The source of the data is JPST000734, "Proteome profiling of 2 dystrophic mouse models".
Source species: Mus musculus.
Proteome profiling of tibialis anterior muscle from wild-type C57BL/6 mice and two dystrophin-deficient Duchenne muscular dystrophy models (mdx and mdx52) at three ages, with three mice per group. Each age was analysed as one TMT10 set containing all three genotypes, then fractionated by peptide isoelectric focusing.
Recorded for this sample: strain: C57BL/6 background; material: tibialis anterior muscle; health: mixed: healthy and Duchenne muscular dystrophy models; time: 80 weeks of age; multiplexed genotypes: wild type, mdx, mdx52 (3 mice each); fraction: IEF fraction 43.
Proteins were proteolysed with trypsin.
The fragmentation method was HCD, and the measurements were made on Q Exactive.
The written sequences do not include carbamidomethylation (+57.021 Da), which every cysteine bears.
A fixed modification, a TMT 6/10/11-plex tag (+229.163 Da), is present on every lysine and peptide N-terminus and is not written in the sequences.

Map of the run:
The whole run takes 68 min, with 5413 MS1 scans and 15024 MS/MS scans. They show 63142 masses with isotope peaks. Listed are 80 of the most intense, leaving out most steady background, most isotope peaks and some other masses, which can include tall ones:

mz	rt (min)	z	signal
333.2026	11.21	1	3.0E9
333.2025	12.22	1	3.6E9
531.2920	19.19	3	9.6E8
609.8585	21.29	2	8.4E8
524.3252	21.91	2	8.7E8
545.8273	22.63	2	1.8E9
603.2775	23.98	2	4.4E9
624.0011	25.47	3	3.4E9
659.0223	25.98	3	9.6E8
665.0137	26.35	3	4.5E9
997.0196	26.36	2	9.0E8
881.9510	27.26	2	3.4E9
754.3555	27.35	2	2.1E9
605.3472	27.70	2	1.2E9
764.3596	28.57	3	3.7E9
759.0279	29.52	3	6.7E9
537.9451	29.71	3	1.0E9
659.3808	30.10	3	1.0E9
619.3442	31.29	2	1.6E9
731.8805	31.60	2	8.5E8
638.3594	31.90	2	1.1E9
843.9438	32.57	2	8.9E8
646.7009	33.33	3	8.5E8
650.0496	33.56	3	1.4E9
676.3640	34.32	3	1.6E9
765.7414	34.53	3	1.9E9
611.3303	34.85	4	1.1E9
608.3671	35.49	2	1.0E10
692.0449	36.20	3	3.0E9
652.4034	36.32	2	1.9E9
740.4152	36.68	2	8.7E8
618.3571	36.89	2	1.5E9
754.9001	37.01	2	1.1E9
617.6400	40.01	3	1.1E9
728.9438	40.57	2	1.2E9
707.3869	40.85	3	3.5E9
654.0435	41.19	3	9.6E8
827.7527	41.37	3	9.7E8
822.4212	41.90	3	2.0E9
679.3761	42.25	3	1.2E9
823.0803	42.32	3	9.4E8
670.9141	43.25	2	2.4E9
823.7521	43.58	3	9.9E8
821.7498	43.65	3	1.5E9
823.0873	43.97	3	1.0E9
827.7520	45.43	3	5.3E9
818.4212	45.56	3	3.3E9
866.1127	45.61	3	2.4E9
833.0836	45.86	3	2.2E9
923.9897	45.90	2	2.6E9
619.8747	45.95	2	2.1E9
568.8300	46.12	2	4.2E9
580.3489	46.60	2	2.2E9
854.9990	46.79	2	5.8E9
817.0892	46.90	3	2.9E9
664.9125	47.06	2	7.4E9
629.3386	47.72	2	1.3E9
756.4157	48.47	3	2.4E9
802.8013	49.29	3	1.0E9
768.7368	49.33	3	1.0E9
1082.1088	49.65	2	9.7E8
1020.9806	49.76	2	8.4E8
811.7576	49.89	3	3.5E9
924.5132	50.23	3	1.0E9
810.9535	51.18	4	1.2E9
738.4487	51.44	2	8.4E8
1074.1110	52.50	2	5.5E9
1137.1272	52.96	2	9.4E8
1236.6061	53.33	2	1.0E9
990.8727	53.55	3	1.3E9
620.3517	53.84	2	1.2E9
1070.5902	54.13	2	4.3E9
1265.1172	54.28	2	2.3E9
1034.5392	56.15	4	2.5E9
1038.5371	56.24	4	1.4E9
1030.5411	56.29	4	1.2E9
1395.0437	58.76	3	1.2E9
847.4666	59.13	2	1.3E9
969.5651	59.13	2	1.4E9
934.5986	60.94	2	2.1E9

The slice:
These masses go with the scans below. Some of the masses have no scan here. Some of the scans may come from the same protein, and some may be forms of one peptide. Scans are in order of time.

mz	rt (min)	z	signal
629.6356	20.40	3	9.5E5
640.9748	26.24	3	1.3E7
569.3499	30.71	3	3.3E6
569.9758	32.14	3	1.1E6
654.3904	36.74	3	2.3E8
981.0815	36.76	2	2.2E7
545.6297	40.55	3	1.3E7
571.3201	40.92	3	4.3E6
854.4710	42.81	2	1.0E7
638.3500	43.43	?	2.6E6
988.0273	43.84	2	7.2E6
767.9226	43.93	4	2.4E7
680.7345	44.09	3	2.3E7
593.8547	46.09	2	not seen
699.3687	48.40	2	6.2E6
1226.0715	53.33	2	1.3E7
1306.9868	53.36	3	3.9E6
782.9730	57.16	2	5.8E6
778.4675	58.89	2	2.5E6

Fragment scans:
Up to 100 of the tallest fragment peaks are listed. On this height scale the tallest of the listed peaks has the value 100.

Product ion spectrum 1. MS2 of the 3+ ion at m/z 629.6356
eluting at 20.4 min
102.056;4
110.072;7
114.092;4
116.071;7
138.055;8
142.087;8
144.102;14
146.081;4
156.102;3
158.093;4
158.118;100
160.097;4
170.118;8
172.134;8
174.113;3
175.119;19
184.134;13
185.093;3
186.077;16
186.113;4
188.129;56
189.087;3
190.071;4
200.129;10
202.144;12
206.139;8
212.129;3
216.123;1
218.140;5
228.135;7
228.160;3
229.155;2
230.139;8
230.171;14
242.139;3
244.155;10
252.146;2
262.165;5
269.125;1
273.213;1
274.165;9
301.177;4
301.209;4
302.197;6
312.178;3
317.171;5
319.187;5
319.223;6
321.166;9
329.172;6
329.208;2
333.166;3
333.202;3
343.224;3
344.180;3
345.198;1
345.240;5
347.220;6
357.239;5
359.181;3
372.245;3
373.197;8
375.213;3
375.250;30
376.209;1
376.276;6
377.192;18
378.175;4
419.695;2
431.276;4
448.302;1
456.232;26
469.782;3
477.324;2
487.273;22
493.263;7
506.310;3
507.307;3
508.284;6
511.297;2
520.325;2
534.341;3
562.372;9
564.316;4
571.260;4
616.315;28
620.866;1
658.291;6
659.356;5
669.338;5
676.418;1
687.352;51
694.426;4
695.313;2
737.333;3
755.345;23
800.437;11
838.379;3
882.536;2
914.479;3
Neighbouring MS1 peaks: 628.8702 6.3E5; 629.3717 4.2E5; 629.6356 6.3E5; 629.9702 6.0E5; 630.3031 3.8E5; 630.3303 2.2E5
Possible identities:
  AADEALNAM[+15.9949]PSN[+0.9840]GSHR | 99%
Ions assigned:
- 102.056: imm(E)
- 110.072: imm(H)
- 158.093: y1-NH3+
- 175.119: y1+
- 230.171: cleaved tag
- 273.213: a1+
- 301.209: b1+
- 312.178: y2+
- 372.245: b2+
- 378.175: y7++
- 456.232: y4+
- 487.273: b3+
- 571.260: y5+
- 616.315: b4+
- 658.291: y6+
- 659.356: a5+
- 669.338: b5-H2O+
- 687.352: b5+
- 737.333: y7-H2O+
- 755.345: y7+
- 800.437: b6+
- 838.379: y8-CH4SO+
- 914.479: b7+

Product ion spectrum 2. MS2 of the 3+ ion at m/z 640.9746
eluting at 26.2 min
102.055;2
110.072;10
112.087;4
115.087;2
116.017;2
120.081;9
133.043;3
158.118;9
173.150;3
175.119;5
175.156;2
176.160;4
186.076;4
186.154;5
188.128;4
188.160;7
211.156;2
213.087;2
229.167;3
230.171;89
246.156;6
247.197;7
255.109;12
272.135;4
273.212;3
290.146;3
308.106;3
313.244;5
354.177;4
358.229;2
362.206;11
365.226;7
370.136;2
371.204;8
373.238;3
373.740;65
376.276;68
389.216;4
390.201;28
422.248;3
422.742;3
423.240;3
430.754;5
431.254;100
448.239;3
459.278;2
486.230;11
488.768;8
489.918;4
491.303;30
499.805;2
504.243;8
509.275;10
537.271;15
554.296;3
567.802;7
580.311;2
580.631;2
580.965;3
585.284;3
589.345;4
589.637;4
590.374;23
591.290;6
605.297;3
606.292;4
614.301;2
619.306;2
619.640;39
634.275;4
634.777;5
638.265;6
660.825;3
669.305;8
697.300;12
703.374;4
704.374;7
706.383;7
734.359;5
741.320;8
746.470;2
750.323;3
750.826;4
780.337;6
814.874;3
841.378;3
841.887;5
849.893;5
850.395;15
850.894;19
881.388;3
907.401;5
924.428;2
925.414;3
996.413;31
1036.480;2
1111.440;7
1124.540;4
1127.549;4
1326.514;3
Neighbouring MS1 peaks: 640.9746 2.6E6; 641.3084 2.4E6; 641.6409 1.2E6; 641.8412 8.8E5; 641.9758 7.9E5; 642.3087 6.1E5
Possible identities:
  CFCM[+15.9949]TDDRVDK | 99%
Ions assigned:
- 112.087: imm(R-NH3)
- 120.081: imm(F)
- 133.043: imm(C(cam))
- 230.171: cleaved tag
- 246.156: y2++
- 272.135: int. DR
- 308.106: int. FC
- 362.206: a1+
- 365.226: y4-NH3++
- 371.204: int. DRV
- 373.740: y4++
- 376.276: y1+
- 390.201: b1+
- 422.248: y5-H2O++
- 422.742: y5-NH3++
- 431.254: y5++
- 486.230: int. DDRV
- 488.768: y6++
- 491.303: y2+
- 509.275: a2+
- 537.271: b2+
- 590.374: y3+
- 619.640: precursor-CH4SO+++
- 669.305: a3+
- 697.300: b3+
- 746.470: y4+
- 780.337: b4-CH4SO+
- 881.388: b5-CH4SO+
- 996.413: b6-CH4SO+
- 1111.440: b7-CH4SO+

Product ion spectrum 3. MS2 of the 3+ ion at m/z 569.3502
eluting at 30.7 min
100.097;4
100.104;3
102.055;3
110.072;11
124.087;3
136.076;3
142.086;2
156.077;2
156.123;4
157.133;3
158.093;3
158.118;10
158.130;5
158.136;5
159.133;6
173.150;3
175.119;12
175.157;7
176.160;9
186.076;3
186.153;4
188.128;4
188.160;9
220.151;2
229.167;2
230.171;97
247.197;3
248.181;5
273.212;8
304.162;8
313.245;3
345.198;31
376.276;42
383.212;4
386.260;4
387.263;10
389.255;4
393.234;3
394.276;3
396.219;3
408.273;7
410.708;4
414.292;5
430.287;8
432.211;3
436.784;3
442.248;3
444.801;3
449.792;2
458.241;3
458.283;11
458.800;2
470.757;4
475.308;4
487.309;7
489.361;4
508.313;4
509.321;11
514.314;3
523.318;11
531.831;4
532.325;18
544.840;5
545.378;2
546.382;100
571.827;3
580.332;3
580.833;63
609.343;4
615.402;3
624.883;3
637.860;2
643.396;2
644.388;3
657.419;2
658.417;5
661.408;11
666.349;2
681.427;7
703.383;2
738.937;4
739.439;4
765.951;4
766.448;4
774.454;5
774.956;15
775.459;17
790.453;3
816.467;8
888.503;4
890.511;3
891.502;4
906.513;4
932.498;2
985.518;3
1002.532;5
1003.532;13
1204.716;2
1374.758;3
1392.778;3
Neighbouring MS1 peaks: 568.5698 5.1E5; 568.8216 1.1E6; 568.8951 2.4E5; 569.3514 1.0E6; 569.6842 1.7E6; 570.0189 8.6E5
Possible identities:
  DIKTEN[+0.9840]GLK | 99%
Ions assigned:
- 102.055: imm(E)
- 230.171: cleaved tag
- 345.198: b1+
- 376.276: y1+
- 408.273: b3++
- 430.287: a2+
- 449.792: b4-H2O++
- 458.283: b2+
- 458.800: b4++
- 489.361: y2+
- 514.314: b5-H2O++
- 523.318: b5++
- 546.382: y3+
- 571.827: b6-H2O++
- 580.833: b6++
- 609.343: b7++
- 624.883: y7++
- 643.396: y4-H2O+
- 644.388: y4-NH3+
- 661.408: y4+
- 681.427: y8++
- 703.383: int. KTEN[+0.9840]
- 790.453: y5+
- 891.502: y6+

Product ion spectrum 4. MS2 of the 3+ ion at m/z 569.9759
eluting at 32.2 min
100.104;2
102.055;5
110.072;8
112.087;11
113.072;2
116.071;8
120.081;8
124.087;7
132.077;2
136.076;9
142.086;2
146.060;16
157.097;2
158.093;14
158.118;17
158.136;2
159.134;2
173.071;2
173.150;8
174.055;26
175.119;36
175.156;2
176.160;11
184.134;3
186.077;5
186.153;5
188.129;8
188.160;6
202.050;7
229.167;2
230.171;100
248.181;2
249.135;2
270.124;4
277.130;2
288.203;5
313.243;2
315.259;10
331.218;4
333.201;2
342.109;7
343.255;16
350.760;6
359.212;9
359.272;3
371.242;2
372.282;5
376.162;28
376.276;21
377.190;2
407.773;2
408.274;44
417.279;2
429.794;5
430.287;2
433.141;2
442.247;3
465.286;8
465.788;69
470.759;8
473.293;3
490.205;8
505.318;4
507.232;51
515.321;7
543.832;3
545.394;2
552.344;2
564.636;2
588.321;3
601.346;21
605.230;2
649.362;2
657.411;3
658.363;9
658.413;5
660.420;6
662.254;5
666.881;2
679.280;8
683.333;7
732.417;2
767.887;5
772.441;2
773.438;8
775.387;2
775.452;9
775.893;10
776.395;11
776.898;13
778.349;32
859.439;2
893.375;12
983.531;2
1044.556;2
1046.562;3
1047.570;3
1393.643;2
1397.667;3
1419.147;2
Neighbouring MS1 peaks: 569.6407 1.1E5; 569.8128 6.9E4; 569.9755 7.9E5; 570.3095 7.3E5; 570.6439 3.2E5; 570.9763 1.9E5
Possible identities:
  IKDDVGDNW[+31.9898]R | 90%
Ions assigned:
- 112.087: imm(R-NH3)
- 157.097: int. VG
- 158.093: y1-NH3+
- 175.119: y1+
- 230.171: cleaved tag
- 315.259: a1+
- 343.255: b1+
- 350.760: b2++
- 376.162: y2-NH3+
- 408.274: b3++
- 465.788: b4++
- 473.293: int. KD
- 490.205: y3-NH3+
- 507.232: y3+
- 515.321: b5++
- 543.832: b6++
- 588.321: int. KDD
- 601.346: b7++
- 605.230: y4-NH3+
- 649.362: b8-H2O++
- 658.363: b8++
- 662.254: y5-NH3+
- 679.280: y5+
- 683.333: y9++
- 778.349: y6+
- 893.375: y7+

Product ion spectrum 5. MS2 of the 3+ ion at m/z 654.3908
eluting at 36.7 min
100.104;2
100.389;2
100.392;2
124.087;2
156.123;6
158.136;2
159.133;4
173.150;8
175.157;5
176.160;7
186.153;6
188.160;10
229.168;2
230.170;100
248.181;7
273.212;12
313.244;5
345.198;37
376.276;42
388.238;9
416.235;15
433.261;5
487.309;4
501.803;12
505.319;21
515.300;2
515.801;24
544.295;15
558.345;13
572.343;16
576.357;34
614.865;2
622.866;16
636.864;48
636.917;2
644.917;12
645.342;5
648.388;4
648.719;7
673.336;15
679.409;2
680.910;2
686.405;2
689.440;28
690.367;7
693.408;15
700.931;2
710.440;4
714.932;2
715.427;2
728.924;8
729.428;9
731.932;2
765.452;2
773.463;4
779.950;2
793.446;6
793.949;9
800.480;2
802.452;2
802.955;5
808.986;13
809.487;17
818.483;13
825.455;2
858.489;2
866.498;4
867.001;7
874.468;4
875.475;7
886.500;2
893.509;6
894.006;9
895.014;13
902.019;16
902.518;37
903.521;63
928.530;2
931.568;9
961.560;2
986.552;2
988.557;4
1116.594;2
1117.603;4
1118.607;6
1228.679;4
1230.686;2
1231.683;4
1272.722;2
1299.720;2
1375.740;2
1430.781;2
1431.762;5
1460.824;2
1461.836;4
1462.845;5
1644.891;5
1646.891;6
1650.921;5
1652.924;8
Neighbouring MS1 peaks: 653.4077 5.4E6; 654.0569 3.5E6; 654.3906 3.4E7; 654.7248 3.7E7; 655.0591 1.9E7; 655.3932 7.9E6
Possible identities:
  DAQEKLELAEK | 99%
Ions assigned:
- 230.170: cleaved tag
- 345.198: b1+
- 376.276: y1+
- 388.238: a2+
- 416.235: b2+
- 487.309: y2-H2O+
- 505.319: y2+
- 515.801: b5++
- 544.295: b3+
- 558.345: y3-H2O+
- 572.343: b6++
- 576.357: y3+
- 636.864: b7++
- 644.917: y7++
- 645.342: a4+
- 648.388: precursor-H2O+++
- 648.719: precursor-NH3+++
- 673.336: b4+
- 686.405: int. AQEK
- 689.440: y4+
- 693.408: b8++
- 700.931: y8-NH3++
- 728.924: b9++
- 729.428: b9++ iso1
- 773.463: y9++
- 793.446: b10++
- 793.949: b10++ iso1
- 800.480: y5-H2O+
- 808.986: y10++
- 809.487: y10++ iso1
- 818.483: y5+
- 931.568: y6+
- 1272.722: b7+

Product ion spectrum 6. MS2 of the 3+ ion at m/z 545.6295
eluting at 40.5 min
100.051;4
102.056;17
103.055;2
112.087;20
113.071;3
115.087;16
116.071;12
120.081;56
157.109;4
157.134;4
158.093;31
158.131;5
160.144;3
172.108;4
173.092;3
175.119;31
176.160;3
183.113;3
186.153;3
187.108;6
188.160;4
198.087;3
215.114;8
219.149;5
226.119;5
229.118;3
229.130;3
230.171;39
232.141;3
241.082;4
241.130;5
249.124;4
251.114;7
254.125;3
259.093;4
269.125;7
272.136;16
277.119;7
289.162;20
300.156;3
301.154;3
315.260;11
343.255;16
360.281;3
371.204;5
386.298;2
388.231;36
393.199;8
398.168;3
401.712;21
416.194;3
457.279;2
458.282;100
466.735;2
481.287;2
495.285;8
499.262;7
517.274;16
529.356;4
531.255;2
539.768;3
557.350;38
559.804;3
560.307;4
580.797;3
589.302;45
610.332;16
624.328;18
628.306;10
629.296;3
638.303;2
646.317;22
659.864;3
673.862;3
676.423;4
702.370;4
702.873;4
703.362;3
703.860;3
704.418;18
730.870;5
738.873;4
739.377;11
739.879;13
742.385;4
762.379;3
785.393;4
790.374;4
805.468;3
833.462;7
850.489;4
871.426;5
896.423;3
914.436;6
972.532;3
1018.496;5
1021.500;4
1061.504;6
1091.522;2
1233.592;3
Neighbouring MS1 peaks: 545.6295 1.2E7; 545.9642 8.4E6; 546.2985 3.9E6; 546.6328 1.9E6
Possible identities:
  IDVFEREEVGGR | 99%
Ions assigned:
- 102.056: imm(E)
- 112.087: imm(R-NH3)
- 120.081: imm(F)
- 157.109: y1-H2O+
- 158.093: y1-NH3+
- 175.119: y1+
- 215.114: y2-NH3+
- 229.118: int. EV
- 230.171: cleaved tag
- 232.141: y2+
- 241.082: int. EE-H2O
- 249.124: int. FE-CO
- 259.093: int. EE
- 272.136: y3-NH3+
- 277.119: int. FE
- 289.162: y3+
- 315.260: a1+
- 343.255: b1+
- 371.204: y4-NH3+
- 388.231: y4+
- 393.199: y7-NH3++
- 401.712: y7++
- 458.282: b2+
- 495.285: b6++
- 499.262: y5-H2O+
- 517.274: y5+
- 529.356: a3+
- 531.255: y9-NH3++
- 539.768: y9++
- 557.350: b3+
- 559.804: b7++
- 589.302: y10++
- 624.328: b8++
- 628.306: y6-H2O+
- 629.296: y6-NH3+
- 638.303: y11-NH3++
- 646.317: y6+
- 673.862: b9++
- 676.423: a4+
- 702.370: b10++
- 702.873: b10++ iso1
- 704.418: b4+
- 785.393: y7-NH3+
- 805.468: a5+
- 833.462: b5+
- 914.436: y8-NH3+
- 972.532: b6-NH3+
- 1061.504: y9-NH3+

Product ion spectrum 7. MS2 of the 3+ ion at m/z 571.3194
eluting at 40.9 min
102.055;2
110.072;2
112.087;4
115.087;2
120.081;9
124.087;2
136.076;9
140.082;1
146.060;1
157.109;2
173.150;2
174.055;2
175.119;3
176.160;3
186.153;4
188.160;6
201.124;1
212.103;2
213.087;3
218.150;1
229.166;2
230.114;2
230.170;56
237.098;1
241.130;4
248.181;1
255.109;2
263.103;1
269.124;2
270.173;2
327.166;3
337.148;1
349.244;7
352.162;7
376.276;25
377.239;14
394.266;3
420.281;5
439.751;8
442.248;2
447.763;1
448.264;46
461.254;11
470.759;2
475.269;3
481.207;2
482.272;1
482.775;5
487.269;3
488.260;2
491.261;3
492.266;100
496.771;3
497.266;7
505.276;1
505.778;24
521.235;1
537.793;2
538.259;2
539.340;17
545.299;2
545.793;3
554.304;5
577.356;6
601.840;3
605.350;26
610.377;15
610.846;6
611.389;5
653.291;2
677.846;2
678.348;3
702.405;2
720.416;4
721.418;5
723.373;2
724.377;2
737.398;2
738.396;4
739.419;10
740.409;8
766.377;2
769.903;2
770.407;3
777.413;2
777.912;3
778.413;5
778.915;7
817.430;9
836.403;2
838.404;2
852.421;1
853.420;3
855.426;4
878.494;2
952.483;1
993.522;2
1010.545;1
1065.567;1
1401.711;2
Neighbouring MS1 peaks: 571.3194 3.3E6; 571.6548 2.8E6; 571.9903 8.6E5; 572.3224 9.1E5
Possible identities:
  FDLPN[+0.9840]REAYK | 99%
Ions assigned:
- 102.055: imm(E)
- 112.087: imm(R-NH3)
- 120.081: imm(F)
- 136.076: imm(Y)
- 213.087: int. PN[+0.9840]
- 230.170: cleaved tag
- 270.173: y2++
- 349.244: a1+
- 376.276: y1+
- 377.239: b1+
- 439.751: y5-NH3++
- 448.264: y5++
- 482.272: int. LPN[+0.9840]R
- 487.269: b6++
- 492.266: b2+
- 496.771: y6-H2O++
- 497.266: y6-NH3++
- 505.778: y6++
- 539.340: y2+
- 545.299: y7-H2O++
- 545.793: y7-NH3++
- 554.304: y7++
- 577.356: a3+
- 601.840: y8-H2O++
- 605.350: b3+
- 610.377: y3+
- 610.846: y8++
- 702.405: b4+
- 739.419: y4+
- 817.430: b5+
- 878.494: y5-NH3+
- 993.522: y6-NH3+
- 1010.545: y6+

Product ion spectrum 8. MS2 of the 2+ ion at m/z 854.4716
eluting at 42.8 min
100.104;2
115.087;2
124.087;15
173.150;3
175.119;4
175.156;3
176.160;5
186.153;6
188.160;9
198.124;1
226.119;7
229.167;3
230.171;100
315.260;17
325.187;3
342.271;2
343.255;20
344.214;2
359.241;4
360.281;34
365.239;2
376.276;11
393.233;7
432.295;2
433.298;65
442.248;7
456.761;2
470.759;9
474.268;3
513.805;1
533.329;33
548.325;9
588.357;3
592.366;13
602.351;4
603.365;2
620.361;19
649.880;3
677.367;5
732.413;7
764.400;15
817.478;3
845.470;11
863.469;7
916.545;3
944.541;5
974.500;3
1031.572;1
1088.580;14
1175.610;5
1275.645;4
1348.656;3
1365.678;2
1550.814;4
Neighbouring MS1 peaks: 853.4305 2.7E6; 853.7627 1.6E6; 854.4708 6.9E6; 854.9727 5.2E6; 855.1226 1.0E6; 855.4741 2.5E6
Possible identities:
  LW[+3.9949]SPQVSEDGK | 90%
Ions assigned:
- 198.124: int. PQ-CO
- 226.119: int. PQ
- 230.171: cleaved tag
- 315.260: a1+
- 325.187: int. PQV
- 343.255: b1+
- 376.276: y1+
- 433.298: y2+
- 533.329: b2+
- 548.325: y3+
- 592.366: a3+
- 602.351: b3-H2O+
- 620.361: b3+
- 677.367: y4+
- 764.400: y5+
- 817.478: a5+
- 845.470: b5+
- 863.469: y6+
- 916.545: a6+
- 944.541: b6+
- 974.500: y7-NH3+
- 1031.572: b7+
- 1088.580: y8+
- 1175.610: y9+
- 1275.645: b9+
- 1348.656: y10-NH3+
- 1365.678: y10+

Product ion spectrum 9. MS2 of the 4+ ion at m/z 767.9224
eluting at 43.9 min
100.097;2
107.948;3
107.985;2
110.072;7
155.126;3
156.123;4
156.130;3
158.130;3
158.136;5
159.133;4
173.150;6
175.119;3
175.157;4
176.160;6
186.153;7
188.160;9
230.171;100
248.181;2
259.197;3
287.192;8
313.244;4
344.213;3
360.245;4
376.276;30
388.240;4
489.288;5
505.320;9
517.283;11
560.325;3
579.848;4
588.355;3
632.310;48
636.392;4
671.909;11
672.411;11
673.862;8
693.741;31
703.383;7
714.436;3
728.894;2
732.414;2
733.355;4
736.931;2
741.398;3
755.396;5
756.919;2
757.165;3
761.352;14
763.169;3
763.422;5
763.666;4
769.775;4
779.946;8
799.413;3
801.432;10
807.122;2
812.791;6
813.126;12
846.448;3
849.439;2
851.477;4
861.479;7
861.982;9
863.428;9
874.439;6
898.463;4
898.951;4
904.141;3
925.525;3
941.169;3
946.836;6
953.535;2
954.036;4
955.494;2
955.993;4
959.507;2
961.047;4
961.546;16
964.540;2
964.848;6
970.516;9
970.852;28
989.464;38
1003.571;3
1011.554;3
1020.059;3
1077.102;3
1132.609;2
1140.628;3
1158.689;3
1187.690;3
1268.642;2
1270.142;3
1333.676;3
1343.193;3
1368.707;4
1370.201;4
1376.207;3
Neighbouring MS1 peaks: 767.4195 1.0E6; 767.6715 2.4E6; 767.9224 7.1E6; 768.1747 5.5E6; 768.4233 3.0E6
Possible identities:
  GTEDELDKYSEALKDAQ[-17.0265]EK | 35%
  none of these | 65%
Ions assigned:
- 230.171: cleaved tag
- 259.197: a1+
- 287.192: b1+
- 360.245: a2+
- 376.276: y1+
- 388.240: b2+
- 489.288: a3+
- 505.320: y2+
- 517.283: b3+
- 632.310: b4+
- 673.862: b8++
- 732.414: y13+++
- 733.355: a5+
- 736.931: y9++
- 755.396: b9++
- 761.352: b5+
- 763.422: precursor-H2O++++
- 763.666: precursor-NH3++++
- 813.126: y15+++
- 863.428: b11++
- 874.439: b6+
- 898.463: b18+++
- 898.951: b12++
- 955.494: b13++
- 955.993: b13++ iso1
- 989.464: b7+

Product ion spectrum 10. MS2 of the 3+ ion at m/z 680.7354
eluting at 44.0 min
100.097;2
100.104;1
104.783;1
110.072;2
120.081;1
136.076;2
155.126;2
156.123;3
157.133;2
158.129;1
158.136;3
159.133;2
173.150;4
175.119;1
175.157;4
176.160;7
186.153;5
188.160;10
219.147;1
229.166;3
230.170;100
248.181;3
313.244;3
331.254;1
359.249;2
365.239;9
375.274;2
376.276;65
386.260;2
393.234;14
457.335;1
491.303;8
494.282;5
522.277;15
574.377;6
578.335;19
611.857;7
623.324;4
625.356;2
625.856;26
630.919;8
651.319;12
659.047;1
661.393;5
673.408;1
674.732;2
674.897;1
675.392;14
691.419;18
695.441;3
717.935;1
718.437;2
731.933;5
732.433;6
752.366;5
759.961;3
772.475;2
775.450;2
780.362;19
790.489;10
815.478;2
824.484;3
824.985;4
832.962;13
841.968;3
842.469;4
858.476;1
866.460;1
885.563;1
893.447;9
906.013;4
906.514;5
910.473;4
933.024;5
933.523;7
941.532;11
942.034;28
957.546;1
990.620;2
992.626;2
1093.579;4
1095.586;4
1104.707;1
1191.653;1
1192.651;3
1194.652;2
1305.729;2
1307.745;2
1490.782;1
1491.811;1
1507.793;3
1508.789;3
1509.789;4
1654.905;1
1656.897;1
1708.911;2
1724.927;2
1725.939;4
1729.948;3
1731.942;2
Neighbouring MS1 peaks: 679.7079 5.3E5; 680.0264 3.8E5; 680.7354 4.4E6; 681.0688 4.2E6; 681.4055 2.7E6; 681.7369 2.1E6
Possible identities:
  YEEEIKVLSDK | 99%
Ions assigned:
- 136.076: imm(Y)
- 230.170: cleaved tag
- 359.249: y1-NH3+
- 365.239: a1+
- 376.276: y1+
- 393.234: b1+
- 457.335: int. KV
- 491.303: y2+
- 494.282: a2+
- 522.277: b2+
- 574.377: y6++
- 578.335: y3+
- 623.324: a3+
- 625.856: b6++
- 630.919: y7++
- 651.319: b3+
- 673.408: y4-H2O+
- 674.732: precursor-H2O+++
- 675.392: b7++
- 691.419: y4+
- 695.441: y8++
- 731.933: b8++
- 732.433: b8++ iso1
- 752.366: a4+
- 759.961: y9++
- 772.475: y5-H2O+
- 775.450: b9++
- 780.362: b4+
- 790.489: y5+
- 815.478: y10-H2O++
- 824.484: y10++
- 824.985: y10++ iso1
- 832.962: b10++
- 893.447: b5+

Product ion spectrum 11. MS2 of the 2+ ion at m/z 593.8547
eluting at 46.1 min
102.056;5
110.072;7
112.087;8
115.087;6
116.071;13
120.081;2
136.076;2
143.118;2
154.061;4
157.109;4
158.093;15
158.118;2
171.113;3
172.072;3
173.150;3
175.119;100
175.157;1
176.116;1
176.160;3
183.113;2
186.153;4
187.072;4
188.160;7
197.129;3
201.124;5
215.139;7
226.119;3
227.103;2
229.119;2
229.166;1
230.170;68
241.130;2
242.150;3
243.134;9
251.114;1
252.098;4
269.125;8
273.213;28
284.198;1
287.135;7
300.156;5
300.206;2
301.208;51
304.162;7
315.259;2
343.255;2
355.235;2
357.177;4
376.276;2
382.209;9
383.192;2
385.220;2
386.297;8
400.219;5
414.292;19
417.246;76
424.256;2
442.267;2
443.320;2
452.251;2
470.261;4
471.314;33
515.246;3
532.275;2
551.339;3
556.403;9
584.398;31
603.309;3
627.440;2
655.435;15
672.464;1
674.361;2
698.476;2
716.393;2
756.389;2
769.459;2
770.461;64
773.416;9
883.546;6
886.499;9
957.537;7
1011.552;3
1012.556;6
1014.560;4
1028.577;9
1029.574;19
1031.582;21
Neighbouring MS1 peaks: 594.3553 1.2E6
Possible identities:
  ALGLADLER | 99%
Ions assigned:
- 102.056: imm(E)
- 112.087: imm(R-NH3)
- 143.118: int. LG-CO
- 157.109: y1-H2O+
- 158.093: y1-NH3+
- 171.113: int. LG
- 175.119: y1+
- 187.072: int. AD
- 201.124: int. DL-CO
- 215.139: int. LE-CO
- 229.119: int. DL
- 230.170: cleaved tag
- 242.150: int. GLA
- 243.134: int. LE
- 273.213: a1+
- 284.198: int. LGL
- 287.135: y2-NH3+
- 300.156: int. LAD
- 301.208: b1+
- 304.162: y2+
- 355.235: int. LGLA
- 357.177: int. GLAD
- 386.297: a2+
- 400.219: y3-NH3+
- 414.292: b2+
- 417.246: y3+
- 443.320: a3+
- 471.314: b3+
- 515.246: y4-NH3+
- 532.275: y4+
- 556.403: a4+
- 584.398: b4+
- 603.309: y5+
- 627.440: a5+
- 655.435: b5+
- 716.393: y6+
- 756.389: y7-NH3+
- 770.461: b6+
- 773.416: y7+
- 883.546: b7+
- 886.499: y8+

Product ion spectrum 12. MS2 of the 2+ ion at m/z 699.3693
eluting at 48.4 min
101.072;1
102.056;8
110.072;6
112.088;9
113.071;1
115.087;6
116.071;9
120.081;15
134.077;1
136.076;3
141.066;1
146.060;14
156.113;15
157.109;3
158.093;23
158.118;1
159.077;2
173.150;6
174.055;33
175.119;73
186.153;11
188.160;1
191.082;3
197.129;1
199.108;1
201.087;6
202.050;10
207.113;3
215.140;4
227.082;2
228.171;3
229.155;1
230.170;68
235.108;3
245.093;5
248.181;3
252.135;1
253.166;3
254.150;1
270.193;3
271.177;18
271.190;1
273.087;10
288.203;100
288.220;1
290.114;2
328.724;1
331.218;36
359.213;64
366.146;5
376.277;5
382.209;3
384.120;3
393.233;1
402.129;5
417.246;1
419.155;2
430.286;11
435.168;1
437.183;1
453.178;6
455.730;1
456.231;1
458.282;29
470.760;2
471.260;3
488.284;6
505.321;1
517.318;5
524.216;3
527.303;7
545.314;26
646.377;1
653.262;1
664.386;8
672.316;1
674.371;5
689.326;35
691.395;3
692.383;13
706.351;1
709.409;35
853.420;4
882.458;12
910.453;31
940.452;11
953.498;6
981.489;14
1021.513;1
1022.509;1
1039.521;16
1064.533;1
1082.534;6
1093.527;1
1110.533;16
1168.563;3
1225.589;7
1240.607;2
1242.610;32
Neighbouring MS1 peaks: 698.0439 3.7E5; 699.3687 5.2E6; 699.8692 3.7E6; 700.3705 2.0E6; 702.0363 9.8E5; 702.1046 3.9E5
Possible identities:
  EVSFW[+31.9898]AELR | 90%
Ions assigned:
- 102.056: imm(E)
- 112.088: imm(R-NH3)
- 120.081: imm(F)
- 157.109: y1-H2O+
- 158.093: y1-NH3+
- 175.119: y1+
- 201.087: int. AE
- 207.113: int. SF-CO
- 230.170: cleaved tag
- 235.108: int. SF
- 270.193: y2-H2O+
- 271.177: y2-NH3+
- 288.203: y2+
- 290.114: int. W[+31.9898]A
- 331.218: a1+
- 359.213: b1+
- 366.146: int. FW[+31.9898]
- 417.246: y3+
- 419.155: int. W[+31.9898]AE
- 430.286: a2+
- 435.168: int. SFW[+31.9898]-H2O
- 437.183: int. FW[+31.9898]A
- 453.178: int. SFW[+31.9898]
- 458.282: b2+
- 471.260: y4-NH3+
- 488.284: y4+
- 517.318: a3+
- 524.216: int. SFW[+31.9898]A
- 527.303: b3-H2O+
- 545.314: b3+
- 664.386: a4+
- 674.371: b4-H2O+
- 689.326: y5-NH3+
- 692.383: b4+
- 706.351: y5+
- 853.420: y6+
- 882.458: a5+
- 910.453: b5+
- 940.452: y7+
- 953.498: a6+
- 981.489: b6+
- 1021.513: y8-H2O+
- 1022.509: y8-H2O+ iso1
- 1039.521: y8+
- 1082.534: a7+
- 1110.533: b7+

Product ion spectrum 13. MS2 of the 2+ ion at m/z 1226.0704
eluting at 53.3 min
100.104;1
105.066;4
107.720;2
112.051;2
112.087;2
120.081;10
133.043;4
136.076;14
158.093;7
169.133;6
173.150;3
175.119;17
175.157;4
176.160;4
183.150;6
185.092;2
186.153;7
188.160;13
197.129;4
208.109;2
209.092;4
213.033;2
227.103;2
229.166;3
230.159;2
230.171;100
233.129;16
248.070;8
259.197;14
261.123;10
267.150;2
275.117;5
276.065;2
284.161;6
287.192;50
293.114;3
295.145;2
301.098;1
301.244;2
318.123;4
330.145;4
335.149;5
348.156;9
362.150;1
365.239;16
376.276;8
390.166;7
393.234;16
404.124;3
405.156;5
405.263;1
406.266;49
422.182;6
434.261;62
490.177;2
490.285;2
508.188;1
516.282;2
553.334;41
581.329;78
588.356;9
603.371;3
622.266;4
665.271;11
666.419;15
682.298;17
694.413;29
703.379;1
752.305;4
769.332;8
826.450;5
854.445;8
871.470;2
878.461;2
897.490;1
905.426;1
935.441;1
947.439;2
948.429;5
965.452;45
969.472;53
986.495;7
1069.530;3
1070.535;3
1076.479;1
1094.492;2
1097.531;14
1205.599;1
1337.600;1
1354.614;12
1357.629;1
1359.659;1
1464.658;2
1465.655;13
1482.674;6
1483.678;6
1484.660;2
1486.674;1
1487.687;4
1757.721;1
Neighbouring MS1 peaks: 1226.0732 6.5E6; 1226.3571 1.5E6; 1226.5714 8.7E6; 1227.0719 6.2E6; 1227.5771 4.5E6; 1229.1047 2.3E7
Possible identities:
  GFFICDQPYEPVSPYSCR | 99%
Ions assigned:
- 112.087: imm(R-NH3)
- 120.081: imm(F)
- 133.043: imm(C(cam))
- 136.076: imm(Y)
- 158.093: y1-NH3+
- 169.133: int. PV-CO
- 175.119: y1+
- 185.092: int. SP
- 197.129: int. PV
- 209.092: int. EP-H2O
- 227.103: int. EP
- 230.171: cleaved tag
- 233.129: int. PY-CO
- 248.070: int. SC
- 259.197: a1+
- 261.123: int. PY
- 267.150: int. FF-CO
- 276.065: int. CD
- 284.161: int. PVS
- 287.192: b1+
- 293.114: int. YE
- 295.145: int. FF
- 318.123: y2-NH3+
- 330.145: int. SPY-H2O
- 335.149: y2+
- 348.156: int. SPY
- 390.166: int. PYE
- 404.124: int. CDQ
- 405.156: y3-NH3+
- 406.266: a2+
- 422.182: y3+
- 434.261: b2+
- 508.188: int. PYSC
- 553.334: a3+
- 581.329: b3+
- 665.271: y5-NH3+
- 666.419: a4+
- 682.298: y5+
- 694.413: b4+
- 752.305: y6-NH3+
- 769.332: y6+
- 826.450: a5+
- 854.445: b5+
- 947.439: y8-H2O+
- 948.429: y8-NH3+
- 965.452: y8+
- 969.472: b6+
- 1069.530: a7+
- 1070.535: a7+ iso1
- 1076.479: y9-H2O+
- 1094.492: y9+
- 1097.531: b7+
- 1354.614: y11+
- 1464.658: y12-H2O+
- 1465.655: y12-NH3+
- 1482.674: y12+
- 1483.678: y12+ iso1
- 1757.721: y14+

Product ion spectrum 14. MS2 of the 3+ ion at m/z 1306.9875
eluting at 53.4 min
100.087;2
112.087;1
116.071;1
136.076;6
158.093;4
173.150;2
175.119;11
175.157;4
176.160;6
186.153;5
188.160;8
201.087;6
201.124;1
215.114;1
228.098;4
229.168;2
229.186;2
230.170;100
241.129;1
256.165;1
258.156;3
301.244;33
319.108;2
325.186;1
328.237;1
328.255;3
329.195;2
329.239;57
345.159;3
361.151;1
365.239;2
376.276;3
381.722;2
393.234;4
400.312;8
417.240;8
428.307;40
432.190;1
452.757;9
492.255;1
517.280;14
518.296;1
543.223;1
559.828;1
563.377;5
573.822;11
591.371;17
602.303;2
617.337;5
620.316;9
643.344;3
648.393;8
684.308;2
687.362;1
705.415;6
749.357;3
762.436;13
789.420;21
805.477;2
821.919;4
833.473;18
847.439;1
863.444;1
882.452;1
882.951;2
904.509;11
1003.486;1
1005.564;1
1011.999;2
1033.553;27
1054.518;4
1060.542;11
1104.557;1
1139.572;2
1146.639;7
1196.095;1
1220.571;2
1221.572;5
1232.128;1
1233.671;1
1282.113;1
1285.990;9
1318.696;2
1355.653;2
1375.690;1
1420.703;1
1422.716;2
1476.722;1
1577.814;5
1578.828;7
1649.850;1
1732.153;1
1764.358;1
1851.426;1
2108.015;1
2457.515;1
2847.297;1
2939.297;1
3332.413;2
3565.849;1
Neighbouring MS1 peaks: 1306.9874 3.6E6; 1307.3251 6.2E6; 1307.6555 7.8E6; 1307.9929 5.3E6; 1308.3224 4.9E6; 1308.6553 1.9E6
Possible identities:
  VVYGGGAAEISCALAVSQEADKCPTLEQYAM[+15.9949]R | 90%
Ions assigned:
- 112.087: imm(R-NH3)
- 136.076: imm(Y)
- 158.093: y1-NH3+
- 175.119: y1+
- 201.087: int. AE
- 201.124: int. IS
- 230.170: cleaved tag
- 256.165: int. ALA
- 258.156: y2-CH4SO+
- 301.244: a1+
- 319.108: int. SCA
- 329.195: y3-CH4SO+
- 329.239: b1+
- 345.159: int. CAL
- 400.312: a2+
- 428.307: b2+
- 432.190: int. ISCA
- 492.255: y4-CH4SO+
- 518.296: int. KC
- 563.377: a3+
- 591.371: b3+
- 620.316: y5-CH4SO+
- 648.393: b4+
- 684.308: y5+
- 705.415: b5+
- 749.357: y6-CH4SO+
- 762.436: b6+
- 805.477: a7+
- 833.473: b7+
- 904.509: b8+
- 1005.564: a9+
- 1033.553: b9+
- 1060.542: y9-CH4SO+
- 1146.639: b10+
- 1220.571: y10-CH4SO+
- 1233.671: b11+
- 1375.690: b12-H2O+
- 1577.814: b14+
- 1578.828: b14+ iso1

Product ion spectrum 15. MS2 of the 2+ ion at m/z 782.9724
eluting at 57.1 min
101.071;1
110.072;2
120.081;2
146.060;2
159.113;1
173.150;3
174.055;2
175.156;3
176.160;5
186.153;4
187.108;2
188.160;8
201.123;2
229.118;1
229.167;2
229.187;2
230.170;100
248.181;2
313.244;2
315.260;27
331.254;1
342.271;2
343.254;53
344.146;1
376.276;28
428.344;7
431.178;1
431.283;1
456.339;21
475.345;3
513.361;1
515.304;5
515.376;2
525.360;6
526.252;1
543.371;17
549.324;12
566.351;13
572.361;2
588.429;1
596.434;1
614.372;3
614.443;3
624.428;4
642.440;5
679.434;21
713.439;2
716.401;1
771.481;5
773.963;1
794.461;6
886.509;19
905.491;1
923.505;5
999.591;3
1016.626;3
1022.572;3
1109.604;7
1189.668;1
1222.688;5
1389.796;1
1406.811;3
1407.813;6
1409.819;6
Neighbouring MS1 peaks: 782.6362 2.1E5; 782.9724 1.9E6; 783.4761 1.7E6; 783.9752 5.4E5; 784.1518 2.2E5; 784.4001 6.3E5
Possible identities:
  LISVEDLW[+3.9949]K | 90%
Ions assigned:
- 159.113: int. SV-CO
- 187.108: int. SV
- 201.123: int. IS
- 229.118: int. VE
- 230.170: cleaved tag
- 315.260: a1+
- 343.254: b1+
- 344.146: int. VED
- 376.276: y1+
- 428.344: a2+
- 431.178: int. SVED
- 456.339: b2+
- 515.376: a3+
- 525.360: b3-H2O+
- 543.371: b3+
- 549.324: y2-NH3+
- 566.351: y2+
- 614.443: a4+
- 624.428: b4-H2O+
- 642.440: b4+
- 679.434: y3+
- 771.481: b5+
- 773.963: precursor-H2O++
- 794.461: y4+
- 886.509: b6+
- 905.491: y5-H2O+
- 923.505: y5+
- 999.591: b7+
- 1022.572: y6+
- 1109.604: y7+
- 1189.668: b8+
- 1222.688: y8+

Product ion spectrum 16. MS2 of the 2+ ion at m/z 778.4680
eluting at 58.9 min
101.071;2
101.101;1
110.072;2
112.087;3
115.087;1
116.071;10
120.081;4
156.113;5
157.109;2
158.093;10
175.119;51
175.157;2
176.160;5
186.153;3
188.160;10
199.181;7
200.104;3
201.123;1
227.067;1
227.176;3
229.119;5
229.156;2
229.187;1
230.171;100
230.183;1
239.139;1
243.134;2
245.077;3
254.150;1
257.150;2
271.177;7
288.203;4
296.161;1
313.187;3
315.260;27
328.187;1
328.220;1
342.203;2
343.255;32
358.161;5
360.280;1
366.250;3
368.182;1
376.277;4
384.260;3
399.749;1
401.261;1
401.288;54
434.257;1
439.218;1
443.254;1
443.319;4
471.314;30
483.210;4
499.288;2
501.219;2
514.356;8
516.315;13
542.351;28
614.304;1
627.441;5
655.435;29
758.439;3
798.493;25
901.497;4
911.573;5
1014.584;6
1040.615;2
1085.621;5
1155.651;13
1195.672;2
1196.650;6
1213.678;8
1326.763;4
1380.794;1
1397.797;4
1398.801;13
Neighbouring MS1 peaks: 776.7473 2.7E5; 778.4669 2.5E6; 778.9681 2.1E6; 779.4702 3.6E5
Possible identities:
  IQAIE[+14.0157]LEDLLR | 90%
Ions assigned:
- 101.071: imm(Q)
- 112.087: imm(R-NH3)
- 157.109: y1-H2O+
- 158.093: y1-NH3+
- 175.119: y1+
- 199.181: int. LL-CO
- 200.104: int. QA
- 201.123: int. DL-CO
- 227.067: int. ED-H2O
- 227.176: int. LL
- 229.119: int. DL
- 229.156: int. IE[+14.0157]-CO
- 230.171: cleaved tag
- 239.139: int. IE[+14.0157]-H2O
- 243.134: int. LE
- 245.077: int. ED
- 257.150: int. IE[+14.0157]
- 271.177: y2-NH3+
- 288.203: y2+
- 313.187: int. QAI
- 315.260: a1+
- 328.187: int. AIE[+14.0157]
- 342.203: int. DLL
- 343.255: b1+
- 358.161: int. LED
- 384.260: y3-NH3+
- 401.288: y3+
- 443.319: a2+
- 471.314: b2+
- 499.288: y4-NH3+
- 501.219: int. E[+14.0157]LED
- 514.356: a3+
- 516.315: y4+
- 542.351: b3+
- 627.441: a4+
- 655.435: b4+
- 758.439: y6+
- 798.493: b5+
- 901.497: y7+
- 911.573: b6+
- 1014.584: y8+
- 1040.615: b7+
- 1085.621: y9+
- 1155.651: b8+
- 1195.672: y10-H2O+
- 1196.650: y10-NH3+
- 1213.678: y10+

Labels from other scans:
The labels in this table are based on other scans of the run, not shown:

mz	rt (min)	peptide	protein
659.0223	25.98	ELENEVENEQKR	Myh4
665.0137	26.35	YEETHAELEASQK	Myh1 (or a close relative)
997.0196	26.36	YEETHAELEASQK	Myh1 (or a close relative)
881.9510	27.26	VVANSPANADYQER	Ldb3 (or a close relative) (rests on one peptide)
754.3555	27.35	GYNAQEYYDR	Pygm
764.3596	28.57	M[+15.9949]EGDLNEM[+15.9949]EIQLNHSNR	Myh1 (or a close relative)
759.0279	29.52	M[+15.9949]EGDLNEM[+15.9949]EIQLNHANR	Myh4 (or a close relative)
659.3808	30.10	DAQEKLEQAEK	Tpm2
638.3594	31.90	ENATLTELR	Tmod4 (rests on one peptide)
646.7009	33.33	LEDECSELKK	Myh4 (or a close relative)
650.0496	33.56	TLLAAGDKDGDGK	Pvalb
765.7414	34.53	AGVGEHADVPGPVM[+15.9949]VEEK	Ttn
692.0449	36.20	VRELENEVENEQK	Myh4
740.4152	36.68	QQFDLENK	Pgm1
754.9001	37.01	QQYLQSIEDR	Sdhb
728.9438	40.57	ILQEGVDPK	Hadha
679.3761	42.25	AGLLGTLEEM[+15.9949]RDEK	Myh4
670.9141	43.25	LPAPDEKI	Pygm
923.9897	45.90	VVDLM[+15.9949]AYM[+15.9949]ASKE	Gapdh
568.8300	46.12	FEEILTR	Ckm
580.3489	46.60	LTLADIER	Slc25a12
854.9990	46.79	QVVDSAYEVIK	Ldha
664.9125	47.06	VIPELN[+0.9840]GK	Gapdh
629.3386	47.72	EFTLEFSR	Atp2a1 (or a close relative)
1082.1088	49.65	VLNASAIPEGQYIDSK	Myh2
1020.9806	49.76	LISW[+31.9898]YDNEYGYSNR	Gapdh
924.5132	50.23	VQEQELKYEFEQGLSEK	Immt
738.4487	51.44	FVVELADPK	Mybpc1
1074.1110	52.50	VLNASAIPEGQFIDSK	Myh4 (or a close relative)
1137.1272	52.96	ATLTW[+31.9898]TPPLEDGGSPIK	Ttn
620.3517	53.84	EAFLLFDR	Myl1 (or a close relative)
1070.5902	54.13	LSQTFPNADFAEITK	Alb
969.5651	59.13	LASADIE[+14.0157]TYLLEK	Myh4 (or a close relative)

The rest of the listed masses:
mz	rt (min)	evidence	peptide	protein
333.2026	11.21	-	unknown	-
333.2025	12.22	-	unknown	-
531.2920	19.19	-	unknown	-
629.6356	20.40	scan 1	AADEALNAM[+15.9949]PSN[+0.9840]GSHR	Stim1
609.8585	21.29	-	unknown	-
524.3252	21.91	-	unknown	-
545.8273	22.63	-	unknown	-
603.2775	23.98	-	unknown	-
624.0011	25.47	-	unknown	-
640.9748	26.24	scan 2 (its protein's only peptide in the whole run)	CFCM[+15.9949]TDDRVDK	Ank3 (rests on one peptide)
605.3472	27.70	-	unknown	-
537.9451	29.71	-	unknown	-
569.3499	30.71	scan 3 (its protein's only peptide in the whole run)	DIKTEN[+0.9840]GLK	Mug1 (or a close relative) (rests on one peptide)
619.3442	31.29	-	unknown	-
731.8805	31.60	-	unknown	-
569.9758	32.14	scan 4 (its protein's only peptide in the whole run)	IKDDVGDNW[+31.9898]R	Hook1 (rests on one peptide)
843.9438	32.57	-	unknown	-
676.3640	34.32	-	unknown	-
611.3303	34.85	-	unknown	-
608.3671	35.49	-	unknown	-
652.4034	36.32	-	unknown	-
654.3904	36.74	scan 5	DAQEKLELAEK	Tpm1 (or a close relative)
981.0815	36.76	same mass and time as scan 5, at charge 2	DAQEKLELAEK	Tpm1 (or a close relative)
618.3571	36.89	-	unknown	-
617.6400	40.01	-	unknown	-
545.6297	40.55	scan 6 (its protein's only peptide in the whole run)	IDVFEREEVGGR	Pcyox1 (rests on one peptide)
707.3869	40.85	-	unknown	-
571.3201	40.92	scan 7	FDLPN[+0.9840]REAYK	Srl
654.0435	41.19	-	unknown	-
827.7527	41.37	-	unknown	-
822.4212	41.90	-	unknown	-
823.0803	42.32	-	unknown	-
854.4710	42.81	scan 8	LW[+3.9949]SPQVSEDGK	Pdlim3
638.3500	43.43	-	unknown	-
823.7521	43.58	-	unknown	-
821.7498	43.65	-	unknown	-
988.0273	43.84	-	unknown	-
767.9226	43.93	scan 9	GTEDELDKYSEALKDAQ[-17.0265]EK (only a guess)	Tpm1 (or a close relative), if the peptide is right
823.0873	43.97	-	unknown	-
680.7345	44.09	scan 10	YEEEIKVLSDK	Tpm1
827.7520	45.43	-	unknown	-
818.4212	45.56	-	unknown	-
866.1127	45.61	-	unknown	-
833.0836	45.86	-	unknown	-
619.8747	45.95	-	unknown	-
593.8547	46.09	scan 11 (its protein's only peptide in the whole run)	ALGLADLER	Herc1 (rests on one peptide)
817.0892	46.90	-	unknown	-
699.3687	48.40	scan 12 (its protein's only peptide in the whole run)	EVSFW[+31.9898]AELR	Ces1d (rests on one peptide)
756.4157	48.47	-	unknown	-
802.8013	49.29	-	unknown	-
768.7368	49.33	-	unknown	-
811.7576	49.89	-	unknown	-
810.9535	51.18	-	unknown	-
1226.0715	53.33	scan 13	GFFICDQPYEPVSPYSCR	Eprs1
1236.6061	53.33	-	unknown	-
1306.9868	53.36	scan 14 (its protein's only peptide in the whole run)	VVYGGGAAEISCALAVSQEADKCPTLEQYAM[+15.9949]R	Cct5 (rests on one peptide)
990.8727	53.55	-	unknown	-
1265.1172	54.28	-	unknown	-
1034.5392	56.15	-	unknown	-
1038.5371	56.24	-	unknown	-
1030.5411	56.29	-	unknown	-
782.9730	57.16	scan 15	LISVEDLW[+3.9949]K	Stim1
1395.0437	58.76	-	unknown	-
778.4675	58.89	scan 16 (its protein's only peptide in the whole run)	IQAIE[+14.0157]LEDLLR	Bgn (rests on one peptide)
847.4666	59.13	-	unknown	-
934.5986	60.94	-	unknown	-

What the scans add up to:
- Scans 1 and 15: 2 peptides of Stromal interaction molecule 1 (Stim1, P70302). These scans cover residues 114-122 and 543-558 of its 685 residues.
- Scans 5 and 10: 2 peptides of Tropomyosin alpha-1 chain (Tpm1, P58771). These scans cover residues 66-76 and 221-231 of its 284 residues. 1 of the peptides could also come from a close relative. Scan 9 may belong here too.